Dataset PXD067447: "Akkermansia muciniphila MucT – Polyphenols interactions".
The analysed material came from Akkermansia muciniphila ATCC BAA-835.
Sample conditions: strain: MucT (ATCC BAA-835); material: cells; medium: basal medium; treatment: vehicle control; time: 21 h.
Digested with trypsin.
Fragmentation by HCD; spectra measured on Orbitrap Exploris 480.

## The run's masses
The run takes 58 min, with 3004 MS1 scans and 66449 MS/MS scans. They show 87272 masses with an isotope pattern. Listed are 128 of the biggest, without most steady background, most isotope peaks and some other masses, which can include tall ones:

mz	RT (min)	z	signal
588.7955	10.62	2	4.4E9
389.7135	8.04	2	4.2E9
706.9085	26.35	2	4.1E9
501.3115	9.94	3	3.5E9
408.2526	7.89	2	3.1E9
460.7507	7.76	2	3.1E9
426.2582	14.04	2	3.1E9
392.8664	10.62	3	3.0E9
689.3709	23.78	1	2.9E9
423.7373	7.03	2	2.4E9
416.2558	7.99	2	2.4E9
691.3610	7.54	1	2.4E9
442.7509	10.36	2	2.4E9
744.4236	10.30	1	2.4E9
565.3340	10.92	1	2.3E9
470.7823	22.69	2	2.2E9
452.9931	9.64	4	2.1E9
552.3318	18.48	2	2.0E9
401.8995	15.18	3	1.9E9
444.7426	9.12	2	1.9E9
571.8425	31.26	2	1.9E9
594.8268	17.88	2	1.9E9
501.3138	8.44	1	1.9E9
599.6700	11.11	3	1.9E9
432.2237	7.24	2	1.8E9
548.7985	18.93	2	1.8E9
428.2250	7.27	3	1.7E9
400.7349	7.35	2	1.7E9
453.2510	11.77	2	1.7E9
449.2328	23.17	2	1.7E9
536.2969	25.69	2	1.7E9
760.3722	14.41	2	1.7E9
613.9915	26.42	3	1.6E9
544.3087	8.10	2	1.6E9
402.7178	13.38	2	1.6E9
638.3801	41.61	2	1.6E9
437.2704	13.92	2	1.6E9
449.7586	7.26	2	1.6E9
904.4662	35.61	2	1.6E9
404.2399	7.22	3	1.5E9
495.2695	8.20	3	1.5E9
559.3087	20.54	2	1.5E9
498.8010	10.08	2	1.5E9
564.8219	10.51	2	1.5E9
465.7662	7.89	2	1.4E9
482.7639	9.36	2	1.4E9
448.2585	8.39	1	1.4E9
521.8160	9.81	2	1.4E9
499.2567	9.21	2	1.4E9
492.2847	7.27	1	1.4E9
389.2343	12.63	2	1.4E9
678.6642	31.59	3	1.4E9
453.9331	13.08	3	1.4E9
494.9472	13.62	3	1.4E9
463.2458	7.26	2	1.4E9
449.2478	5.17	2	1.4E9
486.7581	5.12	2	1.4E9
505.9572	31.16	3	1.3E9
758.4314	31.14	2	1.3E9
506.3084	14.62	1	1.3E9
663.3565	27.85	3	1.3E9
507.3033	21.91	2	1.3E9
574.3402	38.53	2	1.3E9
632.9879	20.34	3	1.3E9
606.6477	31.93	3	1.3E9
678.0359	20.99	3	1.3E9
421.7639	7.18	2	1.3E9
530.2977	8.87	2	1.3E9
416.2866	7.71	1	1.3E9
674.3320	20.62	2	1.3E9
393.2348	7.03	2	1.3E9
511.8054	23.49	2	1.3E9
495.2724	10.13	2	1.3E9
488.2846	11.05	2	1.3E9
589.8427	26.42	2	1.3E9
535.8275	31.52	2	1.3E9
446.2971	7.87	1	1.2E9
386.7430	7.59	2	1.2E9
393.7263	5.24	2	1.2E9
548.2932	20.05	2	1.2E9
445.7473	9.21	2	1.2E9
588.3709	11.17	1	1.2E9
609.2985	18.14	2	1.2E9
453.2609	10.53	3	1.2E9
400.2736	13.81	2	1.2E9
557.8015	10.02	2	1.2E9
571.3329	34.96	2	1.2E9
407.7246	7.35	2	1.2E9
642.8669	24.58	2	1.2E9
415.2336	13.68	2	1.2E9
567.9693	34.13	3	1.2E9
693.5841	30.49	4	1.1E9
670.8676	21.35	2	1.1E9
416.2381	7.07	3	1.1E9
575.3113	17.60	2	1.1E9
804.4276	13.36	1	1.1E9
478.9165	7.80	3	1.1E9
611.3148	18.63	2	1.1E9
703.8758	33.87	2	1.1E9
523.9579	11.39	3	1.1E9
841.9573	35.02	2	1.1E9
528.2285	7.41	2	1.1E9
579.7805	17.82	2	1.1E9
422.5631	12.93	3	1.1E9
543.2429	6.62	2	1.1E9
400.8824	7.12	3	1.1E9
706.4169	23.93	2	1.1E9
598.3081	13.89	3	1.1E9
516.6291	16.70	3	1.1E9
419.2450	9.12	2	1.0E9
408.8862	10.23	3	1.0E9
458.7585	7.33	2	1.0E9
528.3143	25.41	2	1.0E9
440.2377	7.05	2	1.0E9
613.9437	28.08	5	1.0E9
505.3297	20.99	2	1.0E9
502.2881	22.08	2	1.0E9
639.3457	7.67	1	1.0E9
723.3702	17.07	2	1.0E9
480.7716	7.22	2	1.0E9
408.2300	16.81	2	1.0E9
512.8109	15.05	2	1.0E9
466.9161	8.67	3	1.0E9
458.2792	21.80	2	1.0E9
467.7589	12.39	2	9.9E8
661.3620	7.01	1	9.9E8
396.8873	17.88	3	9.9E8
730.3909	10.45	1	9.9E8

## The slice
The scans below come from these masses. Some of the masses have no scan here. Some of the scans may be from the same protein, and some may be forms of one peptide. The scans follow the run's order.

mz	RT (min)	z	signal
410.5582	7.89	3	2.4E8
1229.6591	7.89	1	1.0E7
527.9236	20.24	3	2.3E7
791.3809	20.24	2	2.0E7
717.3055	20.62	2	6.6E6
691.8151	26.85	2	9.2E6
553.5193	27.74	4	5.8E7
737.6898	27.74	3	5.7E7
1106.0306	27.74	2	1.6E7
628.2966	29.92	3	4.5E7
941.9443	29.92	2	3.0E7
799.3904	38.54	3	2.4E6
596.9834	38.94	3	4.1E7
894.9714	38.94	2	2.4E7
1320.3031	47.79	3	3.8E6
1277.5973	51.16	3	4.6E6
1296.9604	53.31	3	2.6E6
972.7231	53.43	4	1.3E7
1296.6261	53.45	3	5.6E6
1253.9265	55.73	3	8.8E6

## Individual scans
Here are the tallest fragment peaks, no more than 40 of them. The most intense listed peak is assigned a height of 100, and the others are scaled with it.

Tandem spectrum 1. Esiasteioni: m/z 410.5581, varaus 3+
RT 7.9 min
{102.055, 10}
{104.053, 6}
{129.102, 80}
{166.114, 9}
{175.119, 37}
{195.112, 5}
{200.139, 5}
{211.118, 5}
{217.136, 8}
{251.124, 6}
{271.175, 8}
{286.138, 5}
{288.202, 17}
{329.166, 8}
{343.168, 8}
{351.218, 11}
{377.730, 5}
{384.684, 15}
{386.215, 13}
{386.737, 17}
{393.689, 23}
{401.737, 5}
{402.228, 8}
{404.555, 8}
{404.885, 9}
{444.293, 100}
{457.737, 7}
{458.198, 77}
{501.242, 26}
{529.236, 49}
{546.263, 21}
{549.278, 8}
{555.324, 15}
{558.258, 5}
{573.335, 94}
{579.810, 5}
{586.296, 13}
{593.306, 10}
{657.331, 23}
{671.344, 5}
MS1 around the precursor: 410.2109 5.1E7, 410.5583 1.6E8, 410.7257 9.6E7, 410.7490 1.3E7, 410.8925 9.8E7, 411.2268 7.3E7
Peak annotations:
102.055: Imm-E
175.119: y1
200.139: int(AK)
271.175: y2-NH3
286.138: int(EGV)
288.202: y2
329.166: b6++
343.168: b3
351.218: y6++
377.730: y7-H2O++
384.684: b7-H2O++
386.737: y7++
393.689: b7++
404.555: parent-H2O+++
404.885: parent-NH3+++
444.293: y4
458.198: b4
501.242: a5
529.236: b5
555.324: y5-H2O
573.335: y5
579.810: y10++
657.331: b6
Call: ADRDAKEGVIR
ID confidence: near certain
Source protein: Elongation factor Ts (tsf, B2UPX5)

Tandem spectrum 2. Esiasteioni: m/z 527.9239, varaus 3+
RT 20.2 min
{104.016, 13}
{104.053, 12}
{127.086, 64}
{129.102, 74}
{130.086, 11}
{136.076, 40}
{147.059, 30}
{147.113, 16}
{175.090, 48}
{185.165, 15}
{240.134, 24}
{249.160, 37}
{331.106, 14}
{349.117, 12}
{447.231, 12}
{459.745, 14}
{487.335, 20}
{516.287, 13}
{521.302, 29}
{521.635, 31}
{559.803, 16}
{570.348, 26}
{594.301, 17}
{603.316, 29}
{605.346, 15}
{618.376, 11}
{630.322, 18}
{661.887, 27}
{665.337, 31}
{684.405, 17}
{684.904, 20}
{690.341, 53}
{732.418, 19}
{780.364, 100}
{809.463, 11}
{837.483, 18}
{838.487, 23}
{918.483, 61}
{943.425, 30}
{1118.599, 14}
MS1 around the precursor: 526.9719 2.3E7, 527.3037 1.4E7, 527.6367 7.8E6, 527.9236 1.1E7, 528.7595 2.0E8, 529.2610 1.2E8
Peak annotations:
104.053: Imm-M
129.102: y1-H2O
130.086: y1-NH3
147.113: y1
175.090: a2
331.106: int(C[Propionamide]SS-H2O)
349.117: int(C[Propionamide]SS)
459.745: y8++
487.335: y4
516.287: y9++
559.803: y10++
603.316: y11++
618.376: y5
690.341: y12++
732.418: y6
918.483: y8
1118.599: y10
Call: AMC[Propionamide]SSIGENMALRK
ID confidence: very likely
Source protein: Elongation factor Ts (tsf, B2UPX5)

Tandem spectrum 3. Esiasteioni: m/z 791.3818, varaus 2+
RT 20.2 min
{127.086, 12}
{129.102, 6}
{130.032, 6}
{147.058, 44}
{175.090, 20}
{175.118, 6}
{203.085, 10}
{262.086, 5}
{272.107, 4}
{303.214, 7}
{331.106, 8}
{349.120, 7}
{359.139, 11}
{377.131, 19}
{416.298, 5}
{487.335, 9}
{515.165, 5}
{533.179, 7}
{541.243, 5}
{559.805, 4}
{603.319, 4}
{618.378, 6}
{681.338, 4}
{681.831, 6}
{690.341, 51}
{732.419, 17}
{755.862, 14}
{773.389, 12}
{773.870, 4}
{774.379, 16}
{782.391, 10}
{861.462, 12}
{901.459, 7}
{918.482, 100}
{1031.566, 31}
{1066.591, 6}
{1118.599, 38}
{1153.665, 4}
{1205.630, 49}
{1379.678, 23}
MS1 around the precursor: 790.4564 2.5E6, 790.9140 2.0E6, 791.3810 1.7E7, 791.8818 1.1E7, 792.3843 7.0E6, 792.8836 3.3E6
The same neutral mass as scan 2, at another charge and at about the same time. The peaks in common include that scan's y4, y5, y6, y8, y10, y10++, y11++ and y12++.
Peak annotations:
129.102: y1-H2O
175.090: a2
203.085: b2
262.086: int(C[Propionamide]S)
303.214: y2
331.106: int(C[Propionamide]SS-H2O)
349.120: int(C[Propionamide]SS)
377.131: b3
416.298: y3
487.335: y4
533.179: b5-H2O
559.805: y10++
603.319: y11++
618.378: y5
681.338: y12-H2O++
681.831: y12-NH3++
690.341: y12++
732.419: y6
755.862: y13++
861.462: y7
901.459: y8-NH3
918.482: y8
1031.566: y9
1118.599: y10
1205.630: y11
1379.678: y12
Call: AMC[Propionamide]SSIGENMALRK
ID confidence: very likely
Source protein: Elongation factor Ts (tsf, B2UPX5)

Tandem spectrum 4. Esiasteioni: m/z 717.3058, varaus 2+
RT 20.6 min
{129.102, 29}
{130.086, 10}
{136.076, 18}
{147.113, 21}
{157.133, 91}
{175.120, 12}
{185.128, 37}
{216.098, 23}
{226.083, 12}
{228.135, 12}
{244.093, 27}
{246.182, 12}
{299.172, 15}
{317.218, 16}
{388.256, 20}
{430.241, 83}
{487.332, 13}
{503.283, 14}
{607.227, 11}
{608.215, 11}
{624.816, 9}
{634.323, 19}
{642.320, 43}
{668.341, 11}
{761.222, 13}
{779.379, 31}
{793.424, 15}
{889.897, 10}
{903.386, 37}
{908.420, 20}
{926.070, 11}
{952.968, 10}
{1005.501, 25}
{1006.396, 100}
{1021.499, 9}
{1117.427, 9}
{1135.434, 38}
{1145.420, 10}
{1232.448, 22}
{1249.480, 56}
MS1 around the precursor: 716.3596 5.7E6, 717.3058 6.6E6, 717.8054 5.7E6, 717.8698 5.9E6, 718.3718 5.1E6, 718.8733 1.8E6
Peak annotations:
129.102: y1-H2O
130.086: y1-NH3
147.113: y1
157.133: a2
185.128: b2
216.098: int(NE-CO)
226.083: int(NE-H2O)
228.135: int(LN)
244.093: int(NE)
246.182: y2
299.172: b3
317.218: y3
388.256: y4
503.283: y5
634.323: y6
903.386: y9
1006.396: y10
1117.427: y11-H2O
1135.434: y11
1232.448: y12-NH3
1249.480: y12
Call: ALNECN[Ammonia-loss]GDMDAAVK
ID confidence: likely
Source protein: Elongation factor Ts (tsf, B2UPX5), if the peptide is right

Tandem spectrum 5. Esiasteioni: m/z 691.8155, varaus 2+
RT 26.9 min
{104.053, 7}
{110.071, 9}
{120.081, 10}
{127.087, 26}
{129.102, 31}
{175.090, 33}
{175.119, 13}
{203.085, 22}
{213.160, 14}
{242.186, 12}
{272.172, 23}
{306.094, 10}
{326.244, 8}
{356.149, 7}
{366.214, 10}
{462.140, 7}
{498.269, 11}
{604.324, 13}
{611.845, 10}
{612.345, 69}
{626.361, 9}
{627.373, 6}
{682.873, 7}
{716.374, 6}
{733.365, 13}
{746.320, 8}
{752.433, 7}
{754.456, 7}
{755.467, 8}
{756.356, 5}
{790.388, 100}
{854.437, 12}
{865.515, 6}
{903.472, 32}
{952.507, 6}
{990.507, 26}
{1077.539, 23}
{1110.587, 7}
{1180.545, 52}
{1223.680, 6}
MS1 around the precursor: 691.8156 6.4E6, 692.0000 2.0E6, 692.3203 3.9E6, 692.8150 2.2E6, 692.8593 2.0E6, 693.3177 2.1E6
Peak annotations:
104.053: Imm-M
175.090: a2
175.119: y1
203.085: b2
306.094: b3
604.324: y5
733.365: y6
790.388: y7
903.472: y8
990.507: y9
1077.539: y10
1180.545: y11
Call: AMCSSIGENMALR
ID confidence: near certain
Source protein: Elongation factor Ts (tsf, B2UPX5)

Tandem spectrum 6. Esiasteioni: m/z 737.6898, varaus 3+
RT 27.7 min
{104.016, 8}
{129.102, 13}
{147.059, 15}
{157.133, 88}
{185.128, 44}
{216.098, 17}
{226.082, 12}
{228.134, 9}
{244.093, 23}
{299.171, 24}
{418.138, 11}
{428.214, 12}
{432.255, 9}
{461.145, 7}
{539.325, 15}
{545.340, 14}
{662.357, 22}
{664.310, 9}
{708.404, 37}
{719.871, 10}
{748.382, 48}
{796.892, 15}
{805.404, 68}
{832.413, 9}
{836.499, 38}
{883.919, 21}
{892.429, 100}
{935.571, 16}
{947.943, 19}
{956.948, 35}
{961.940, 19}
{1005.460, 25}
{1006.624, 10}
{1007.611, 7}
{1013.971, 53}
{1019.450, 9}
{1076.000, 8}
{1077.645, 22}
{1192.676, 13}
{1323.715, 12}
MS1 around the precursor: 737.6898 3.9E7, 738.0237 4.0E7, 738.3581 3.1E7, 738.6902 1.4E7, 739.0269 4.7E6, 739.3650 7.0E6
Peak annotations:
129.102: y1-H2O
157.133: a2
185.128: b2
216.098: int(NE-CO)
226.082: int(NE-H2O)
228.134: int(LN)
244.093: int(NE)
299.171: b3
418.138: int(NEC[Propionamide])
428.214: b4
432.255: y3
461.145: int(C[Propionamide]NGD)
539.325: y9++
545.340: y4
662.357: y11++
708.404: y5
719.871: y12++
748.382: y13++
796.892: y14-NH3++
805.404: y14++
836.499: y6
883.919: y15-NH3++
892.429: y15++
935.571: y7
947.943: y16-H2O++
956.948: y16++
1005.460: y17-NH3++
1013.971: y17++
1077.645: y9
1192.676: y10
1323.715: y11
Call: ALNEC[Propionamide]NGDMDAAVKYLREK
ID confidence: very likely
Source protein: Elongation factor Ts (tsf, B2UPX5)

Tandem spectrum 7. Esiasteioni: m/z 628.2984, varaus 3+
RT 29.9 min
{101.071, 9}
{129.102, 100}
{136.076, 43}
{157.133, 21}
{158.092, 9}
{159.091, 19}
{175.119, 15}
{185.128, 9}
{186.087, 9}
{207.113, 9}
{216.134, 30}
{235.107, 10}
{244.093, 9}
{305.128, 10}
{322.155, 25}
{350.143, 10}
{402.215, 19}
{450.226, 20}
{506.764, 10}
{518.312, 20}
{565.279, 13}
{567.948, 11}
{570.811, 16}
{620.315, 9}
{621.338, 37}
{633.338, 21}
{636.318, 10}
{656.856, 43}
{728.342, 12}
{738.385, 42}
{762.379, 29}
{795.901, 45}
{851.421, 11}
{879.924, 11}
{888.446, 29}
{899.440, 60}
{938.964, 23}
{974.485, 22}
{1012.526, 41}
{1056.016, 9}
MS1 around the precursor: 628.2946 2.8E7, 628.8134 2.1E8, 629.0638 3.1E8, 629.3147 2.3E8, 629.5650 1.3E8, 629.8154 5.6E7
Peak annotations:
136.076: Imm-Y
157.133: a2
158.092: y1-NH3
175.119: y1
185.128: b2
728.342: y13++
Call: ALNECNGDMDAAVKYLR
ID confidence: toss-up
Source protein: Elongation factor Ts (tsf, B2UPX5), if the peptide is right
Another precursor seems to contribute: SKWYATGQDYATKLHEDLVMR [z=4] - b2 216.134, b3 402.215, y4 518.312, b4 565.279, y5 633.338, b5 636.318, y6 762.379, y7 899.440, y8 1012.526

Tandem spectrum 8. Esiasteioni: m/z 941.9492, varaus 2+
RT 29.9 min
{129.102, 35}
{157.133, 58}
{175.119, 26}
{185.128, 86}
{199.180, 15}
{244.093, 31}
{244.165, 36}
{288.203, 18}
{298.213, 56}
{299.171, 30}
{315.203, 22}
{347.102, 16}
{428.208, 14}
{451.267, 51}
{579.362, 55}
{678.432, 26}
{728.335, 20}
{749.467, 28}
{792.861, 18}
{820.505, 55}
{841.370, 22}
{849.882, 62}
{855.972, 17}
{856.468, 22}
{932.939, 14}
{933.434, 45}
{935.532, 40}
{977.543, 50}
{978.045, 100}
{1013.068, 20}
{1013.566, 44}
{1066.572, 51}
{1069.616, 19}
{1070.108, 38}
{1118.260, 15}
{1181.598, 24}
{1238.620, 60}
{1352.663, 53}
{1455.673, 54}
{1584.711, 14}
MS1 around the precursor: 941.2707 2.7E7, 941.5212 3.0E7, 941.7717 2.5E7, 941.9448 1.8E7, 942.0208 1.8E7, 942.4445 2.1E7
Compared with scan 6, this peptide measures about 328.16 Da lighter. Recurring here: that scan's b2 and b3. Shifted by that mass, divided by the ion's charge: scan 6's y9 to 749.467 (y6 here), y15++ to 728.335 (y13++ here), y16++ to 792.861 (y14++ here), y17++ to 849.882 (y15++ here).
Peak annotations:
157.133: a2
175.119: y1
185.128: b2
244.093: int(NE)
288.203: y2
299.171: b3
347.102: int(NEC)
451.267: y3
579.362: y4
678.432: y5
728.335: y13++
749.467: y6
792.861: y14++
820.505: y7
841.370: y15-NH3++
849.882: y15++
932.939: parent-H2O++
933.434: parent-NH3++
935.532: y8
1066.572: y9
1181.598: y10
1238.620: y11
1352.663: y12
1455.673: y13
1584.711: y14
Call: ALNECNGDMDAAVKYLR
ID confidence: very likely
Source protein: Elongation factor Ts (tsf, B2UPX5)

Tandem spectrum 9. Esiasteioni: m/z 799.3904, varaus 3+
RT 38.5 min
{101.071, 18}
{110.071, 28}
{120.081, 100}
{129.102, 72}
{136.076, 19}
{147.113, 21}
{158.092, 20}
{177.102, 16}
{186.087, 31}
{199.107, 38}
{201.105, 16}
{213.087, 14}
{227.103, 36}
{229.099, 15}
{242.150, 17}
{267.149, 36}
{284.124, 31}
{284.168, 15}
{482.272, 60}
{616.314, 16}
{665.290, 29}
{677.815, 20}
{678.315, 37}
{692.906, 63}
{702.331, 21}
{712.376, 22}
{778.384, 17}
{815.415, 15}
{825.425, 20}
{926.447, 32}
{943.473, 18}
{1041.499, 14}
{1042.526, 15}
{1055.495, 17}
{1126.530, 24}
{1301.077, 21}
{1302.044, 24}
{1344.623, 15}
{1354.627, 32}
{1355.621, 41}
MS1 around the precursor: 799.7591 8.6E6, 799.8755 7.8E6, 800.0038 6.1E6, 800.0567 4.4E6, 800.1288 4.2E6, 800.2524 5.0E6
Peak annotations:
101.071: Imm-Q
129.102: y1-H2O
136.076: Imm-Y
147.113: y1
677.815: y12++
702.331: b7
815.415: b8
926.447: y8
943.473: b9
1055.495: y9
1126.530: y10
1354.627: y12
1355.621: y12 isotope
Call: ASTLEEALQVPMAEGSTEEYIK
ID confidence: very likely
Source protein: Elongation factor Ts (tsf, B2UPX5)

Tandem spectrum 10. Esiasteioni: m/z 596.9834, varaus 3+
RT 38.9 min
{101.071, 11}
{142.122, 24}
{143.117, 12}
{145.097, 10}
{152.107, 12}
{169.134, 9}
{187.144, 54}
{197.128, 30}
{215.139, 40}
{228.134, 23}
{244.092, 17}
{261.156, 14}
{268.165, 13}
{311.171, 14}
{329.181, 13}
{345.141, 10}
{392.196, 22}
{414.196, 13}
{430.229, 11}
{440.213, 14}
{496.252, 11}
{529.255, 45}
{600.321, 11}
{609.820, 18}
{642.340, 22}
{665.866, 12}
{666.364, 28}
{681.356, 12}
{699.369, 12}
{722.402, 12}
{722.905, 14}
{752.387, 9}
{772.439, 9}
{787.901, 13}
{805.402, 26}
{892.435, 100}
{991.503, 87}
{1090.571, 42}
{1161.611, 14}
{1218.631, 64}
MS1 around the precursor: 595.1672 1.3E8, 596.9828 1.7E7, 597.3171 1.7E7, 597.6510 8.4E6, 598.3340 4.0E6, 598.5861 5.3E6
Peak annotations:
187.144: a2
197.128: b2-H2O
215.139: b2
228.134: int(GIG)
244.092: int(ADG)
261.156: y3
268.165: b3-H2O
345.141: int(TADG)
392.196: y4
440.213: b5-H2O
496.252: y9++
529.255: y5
609.820: y12++
642.340: y6
666.364: y13++
681.356: b8-H2O
699.369: b8
752.387: y15++
787.901: y16++
805.402: y7
892.435: y8
991.503: y9
1090.571: y10
1161.611: y11
1218.631: y12
Call: LTADGIGAVVSYIHMGGK
ID confidence: near certain
Source protein: Elongation factor Ts (tsf, B2UPX5)

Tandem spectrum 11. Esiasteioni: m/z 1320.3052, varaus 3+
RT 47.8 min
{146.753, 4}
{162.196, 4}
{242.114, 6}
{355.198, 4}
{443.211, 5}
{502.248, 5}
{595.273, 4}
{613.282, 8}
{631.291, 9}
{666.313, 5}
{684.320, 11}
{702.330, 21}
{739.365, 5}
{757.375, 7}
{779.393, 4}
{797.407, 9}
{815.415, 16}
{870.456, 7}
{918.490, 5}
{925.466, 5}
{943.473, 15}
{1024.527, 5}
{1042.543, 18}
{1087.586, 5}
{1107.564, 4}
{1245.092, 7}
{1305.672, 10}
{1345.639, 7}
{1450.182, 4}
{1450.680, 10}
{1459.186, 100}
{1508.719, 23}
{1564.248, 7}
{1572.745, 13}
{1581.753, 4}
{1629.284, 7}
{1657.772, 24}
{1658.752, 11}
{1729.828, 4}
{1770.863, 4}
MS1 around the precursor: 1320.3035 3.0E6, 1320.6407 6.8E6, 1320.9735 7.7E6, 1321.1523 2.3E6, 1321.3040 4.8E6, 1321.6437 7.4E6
Peak annotations:
242.114: b3-H2O
355.198: b4-H2O
443.211: int(LEEA)
502.248: b5
613.282: b6-H2O
631.291: b6
684.320: b7-H2O
702.330: b7
797.407: b8-H2O
815.415: b8
918.490: y8
925.466: b9-H2O
943.473: b9
1024.527: b10-H2O
1042.543: b10
1245.092: y22++
1450.182: y26-H2O++
1450.680: y26-NH3++
1459.186: y26++
1508.719: y27++
1572.745: y28++
1581.753: y14
1629.284: y29++
Call: ASTLEEALQVPMAEGSTEEYIKAMC[Propionamide]SSIGENMALRK
ID confidence: long shot
Source protein: Elongation factor Ts (tsf, B2UPX5), if the peptide is right

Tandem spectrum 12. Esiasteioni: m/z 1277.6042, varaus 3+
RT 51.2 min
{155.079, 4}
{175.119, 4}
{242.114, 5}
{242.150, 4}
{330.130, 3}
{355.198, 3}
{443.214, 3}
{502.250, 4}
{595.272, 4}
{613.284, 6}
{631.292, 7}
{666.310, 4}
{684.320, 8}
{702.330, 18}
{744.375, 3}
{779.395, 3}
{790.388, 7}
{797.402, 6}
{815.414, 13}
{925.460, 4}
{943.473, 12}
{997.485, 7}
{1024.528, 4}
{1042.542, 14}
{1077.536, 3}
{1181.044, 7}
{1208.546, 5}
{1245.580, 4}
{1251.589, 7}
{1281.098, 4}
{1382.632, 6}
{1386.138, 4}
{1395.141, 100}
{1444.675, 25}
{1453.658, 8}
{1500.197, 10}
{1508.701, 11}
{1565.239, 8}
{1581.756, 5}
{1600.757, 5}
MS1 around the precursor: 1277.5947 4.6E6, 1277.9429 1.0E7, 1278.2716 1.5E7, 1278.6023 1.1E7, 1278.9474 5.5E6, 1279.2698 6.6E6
Peak annotations:
175.119: y1
242.114: b3-H2O
242.150: int(LQ)
330.130: int(EEA)
355.198: b4-H2O
443.214: int(LEEA)
502.250: b5
613.284: b6-H2O
631.292: b6
684.320: b7-H2O
702.330: b7
790.388: y7
797.402: b8-H2O
815.414: b8
925.460: b9-H2O
943.473: b9
1024.528: b10-H2O
1042.542: b10
1077.536: y10
1181.044: y21++
1245.580: y22++
1251.589: y11
1281.098: y23++
1382.632: y12
1386.138: y25-H2O++
1395.141: y25++
1444.675: y26++
1453.658: y13
1500.197: y27-NH3++
1508.701: y27++
1565.239: y28++
1581.756: y14
1600.757: y29++
Call: ASTLEEALQVPMAEGSTEEYIKAMC[Propionamide]SSIGENMALR
ID confidence: toss-up
Source protein: Elongation factor Ts (tsf, B2UPX5), if the peptide is right

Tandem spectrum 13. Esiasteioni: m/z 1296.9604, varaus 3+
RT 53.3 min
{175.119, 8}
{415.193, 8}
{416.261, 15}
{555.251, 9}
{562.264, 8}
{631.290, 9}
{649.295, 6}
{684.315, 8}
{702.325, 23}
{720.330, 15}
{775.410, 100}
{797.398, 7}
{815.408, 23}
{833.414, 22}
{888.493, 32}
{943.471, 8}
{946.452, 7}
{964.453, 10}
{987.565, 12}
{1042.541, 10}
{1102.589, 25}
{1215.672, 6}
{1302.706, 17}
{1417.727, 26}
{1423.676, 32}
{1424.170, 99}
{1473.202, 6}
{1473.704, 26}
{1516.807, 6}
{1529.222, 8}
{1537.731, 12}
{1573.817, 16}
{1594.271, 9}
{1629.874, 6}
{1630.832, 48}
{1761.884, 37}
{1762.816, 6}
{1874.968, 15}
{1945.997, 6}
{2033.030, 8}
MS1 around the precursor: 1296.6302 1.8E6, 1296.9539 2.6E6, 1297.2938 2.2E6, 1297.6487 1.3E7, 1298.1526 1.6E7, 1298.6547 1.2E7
Peak annotations:
631.290: b6
684.315: b7-H2O
702.325: b7
720.330: y13++
797.398: b8-H2O
815.408: b8
943.471: b9
1042.541: b10
1423.676: y26++
1424.170: y26++ isotope
1473.202: y27++
1473.704: y27++ isotope
Call: ASTLEEALQVPMAEGSTEEYIKAMCSSIGENMALRK at M+1
ID confidence: long shot
Other candidates: ASTLEEALQVPMAEGSTEEYIKAMCSSIGEN[Deamidated]MALRK (long shot)
Either deamidation, or the instrument picked a heavier isotope.
Source protein: Elongation factor Ts (tsf, B2UPX5), if the peptide is right

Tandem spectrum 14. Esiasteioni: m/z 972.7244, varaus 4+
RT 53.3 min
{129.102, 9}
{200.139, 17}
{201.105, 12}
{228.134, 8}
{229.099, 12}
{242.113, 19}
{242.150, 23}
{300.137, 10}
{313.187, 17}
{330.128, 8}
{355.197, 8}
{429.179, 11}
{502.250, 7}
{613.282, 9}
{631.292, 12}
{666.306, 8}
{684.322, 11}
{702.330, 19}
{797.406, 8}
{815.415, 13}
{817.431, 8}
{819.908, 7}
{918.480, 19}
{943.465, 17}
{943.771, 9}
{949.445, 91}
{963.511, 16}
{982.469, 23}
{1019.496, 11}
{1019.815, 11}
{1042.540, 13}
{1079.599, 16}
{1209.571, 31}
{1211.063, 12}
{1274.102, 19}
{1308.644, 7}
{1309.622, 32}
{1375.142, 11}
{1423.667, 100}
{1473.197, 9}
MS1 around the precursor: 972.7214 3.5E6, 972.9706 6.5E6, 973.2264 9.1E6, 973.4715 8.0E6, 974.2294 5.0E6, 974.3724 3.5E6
Against scan 9, the neutral mass is about 1491.72 Da heavier. Shared peaks include scan 9's b7, b8 and b9. Shifted by that mass, divided by the ion's charge: that scan's y12++ to 1423.667 (y26++ here).
Peak annotations:
129.102: y1-H2O
200.139: y3-NH3++
201.105: int(PM-CO)
228.134: int(QV)
229.099: int(PM)
242.113: b3-H2O
242.150: int(LQ)
300.137: int(PMA)
313.187: int(ALQ)
330.128: int(EEA)
355.197: b4-H2O
429.179: int(PMAE)
502.250: b5
613.282: b6-H2O
631.292: b6
684.322: b7-H2O
702.330: b7
797.406: b8-H2O
815.415: b8
819.908: y15++
918.480: y8
943.465: b9
949.445: y26+++
982.469: y27+++
1042.540: b10
1209.571: y22++
1274.102: y23++
1308.644: y12
1309.622: y24++
1375.142: y25++
1423.667: y26++
1473.197: y27++
Call: ASTLEEALQVPMAEGSTEEYIKAMCSSIGENMALRK
ID confidence: very likely
Source protein: Elongation factor Ts (tsf, B2UPX5)

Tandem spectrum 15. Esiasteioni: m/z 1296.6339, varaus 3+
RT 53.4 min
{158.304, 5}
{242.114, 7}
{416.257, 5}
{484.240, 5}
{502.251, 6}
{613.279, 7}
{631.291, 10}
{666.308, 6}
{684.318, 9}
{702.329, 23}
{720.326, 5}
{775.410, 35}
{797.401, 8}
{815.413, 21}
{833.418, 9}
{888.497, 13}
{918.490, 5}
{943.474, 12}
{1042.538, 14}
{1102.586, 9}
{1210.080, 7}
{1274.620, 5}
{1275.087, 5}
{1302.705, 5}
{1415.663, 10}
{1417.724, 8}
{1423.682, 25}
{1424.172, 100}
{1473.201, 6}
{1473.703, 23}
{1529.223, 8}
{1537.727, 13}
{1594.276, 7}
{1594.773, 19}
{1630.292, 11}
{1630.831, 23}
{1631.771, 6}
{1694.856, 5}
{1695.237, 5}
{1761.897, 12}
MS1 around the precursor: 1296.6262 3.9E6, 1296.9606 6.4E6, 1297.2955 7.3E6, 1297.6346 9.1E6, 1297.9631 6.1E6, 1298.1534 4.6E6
The same neutral mass as scan 14, at another charge and at about the same time. The peaks in common include scan 14's b6, b7, b8, b9, b10, y8, y26++ and y27++.
Peak annotations:
242.114: b3-H2O
484.240: b5-H2O
502.251: b5
613.279: b6-H2O
631.291: b6
684.318: b7-H2O
702.329: b7
797.401: b8-H2O
815.413: b8
918.490: y8
943.474: b9
1042.538: b10
1423.682: y26++
1473.201: y27++
Call: ASTLEEALQVPMAEGSTEEYIKAMCSSIGENMALRK
ID confidence: toss-up
Source protein: Elongation factor Ts (tsf, B2UPX5), if the peptide is right

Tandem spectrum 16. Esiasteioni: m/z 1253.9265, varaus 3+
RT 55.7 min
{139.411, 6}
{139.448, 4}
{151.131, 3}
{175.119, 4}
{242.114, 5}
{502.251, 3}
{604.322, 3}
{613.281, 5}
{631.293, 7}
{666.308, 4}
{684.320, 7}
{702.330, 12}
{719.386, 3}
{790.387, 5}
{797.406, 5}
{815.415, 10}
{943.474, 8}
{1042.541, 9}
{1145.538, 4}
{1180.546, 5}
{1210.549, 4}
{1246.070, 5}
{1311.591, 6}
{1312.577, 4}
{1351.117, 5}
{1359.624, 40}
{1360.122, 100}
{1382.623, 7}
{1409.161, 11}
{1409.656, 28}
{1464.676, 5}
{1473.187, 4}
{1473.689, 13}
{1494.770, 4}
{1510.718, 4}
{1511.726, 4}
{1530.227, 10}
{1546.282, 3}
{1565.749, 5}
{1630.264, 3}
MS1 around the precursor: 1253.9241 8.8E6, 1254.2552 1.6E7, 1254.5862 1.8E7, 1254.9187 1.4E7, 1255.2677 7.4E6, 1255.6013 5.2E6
Relative to scan 14, this peptide measures about 128.11 Da lighter. Shared peaks include scan 14's b5, b6, b7, b8, b9 and b10. Shifted by that mass, divided by the ion's charge: that scan's y8 to 790.387 (y7 here), y12 to 1180.546 (y11 here), y22++ to 1145.538 (y21++ here), y26++ to 1359.624 (y25++ here), y27++ to 1409.161 (y26++ here).
Peak annotations:
175.119: y1
242.114: b3-H2O
502.251: b5
604.322: y5
613.281: b6-H2O
631.293: b6
684.320: b7-H2O
702.330: b7
790.387: y7
797.406: b8-H2O
815.415: b8
943.474: b9
1042.541: b10
1145.538: y21++
1180.546: y11
1311.591: y12
1359.624: y25++
1360.122: y25++ isotope
1382.623: y13
1409.161: y26++
1409.656: y26++ isotope
1464.676: y27-NH3++
1473.187: y27++
1473.689: y27++ isotope
1510.718: y14
1511.726: y14 isotope
Call: ASTLEEALQVPMAEGSTEEYIKAMCSSIGENMALR
ID confidence: very likely
Source protein: Elongation factor Ts (tsf, B2UPX5)

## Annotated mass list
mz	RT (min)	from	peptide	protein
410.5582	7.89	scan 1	ADRDAKEGVIR	tsf
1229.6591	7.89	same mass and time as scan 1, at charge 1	ADRDAKEGVIR	tsf
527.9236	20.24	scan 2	AMC[Propionamide]SSIGENMALRK	tsf
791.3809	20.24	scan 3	AMC[Propionamide]SSIGENMALRK	tsf
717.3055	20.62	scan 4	ALNECN[Ammonia-loss]GDMDAAVK (uncertain)	tsf, if the peptide is right
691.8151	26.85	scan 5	AMCSSIGENMALR	tsf
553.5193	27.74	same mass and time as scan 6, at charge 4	ALNEC[Propionamide]NGDMDAAVKYLREK	tsf
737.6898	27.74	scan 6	ALNEC[Propionamide]NGDMDAAVKYLREK	tsf
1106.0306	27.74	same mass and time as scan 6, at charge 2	ALNEC[Propionamide]NGDMDAAVKYLREK	tsf
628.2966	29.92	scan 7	ALNECNGDMDAAVKYLR (uncertain)	tsf, if the peptide is right
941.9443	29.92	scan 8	ALNECNGDMDAAVKYLR	tsf
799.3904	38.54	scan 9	ASTLEEALQVPMAEGSTEEYIK	tsf
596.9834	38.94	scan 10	LTADGIGAVVSYIHMGGK	tsf
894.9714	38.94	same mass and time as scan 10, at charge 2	LTADGIGAVVSYIHMGGK	tsf
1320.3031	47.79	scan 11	ASTLEEALQVPMAEGSTEEYIKAMC[Propionamide]SSIGENMALRK (only a guess)	tsf, if the peptide is right
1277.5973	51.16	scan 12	ASTLEEALQVPMAEGSTEEYIKAMC[Propionamide]SSIGENMALR (only a guess)	tsf, if the peptide is right
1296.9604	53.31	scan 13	ASTLEEALQVPMAEGSTEEYIKAMCSSIGENMALRK at M+1 (only a guess)	tsf, if the peptide is right
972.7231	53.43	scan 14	ASTLEEALQVPMAEGSTEEYIKAMCSSIGENMALRK	tsf
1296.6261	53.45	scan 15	ASTLEEALQVPMAEGSTEEYIKAMCSSIGENMALRK (uncertain)	tsf, if the peptide is right
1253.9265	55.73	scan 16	ASTLEEALQVPMAEGSTEEYIKAMCSSIGENMALR	tsf

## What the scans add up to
- Scans 1, 2, 3, 5, 6, 8, 9, 10, 14 and 16: 9 peptides of Elongation factor Ts (tsf, B2UPX5). These scans cover residues 26-44, 53-63, 107-142 and 146-163 of its 292 residues. Scans 4, 7, 11, 12, 13 and 15 may belong here too.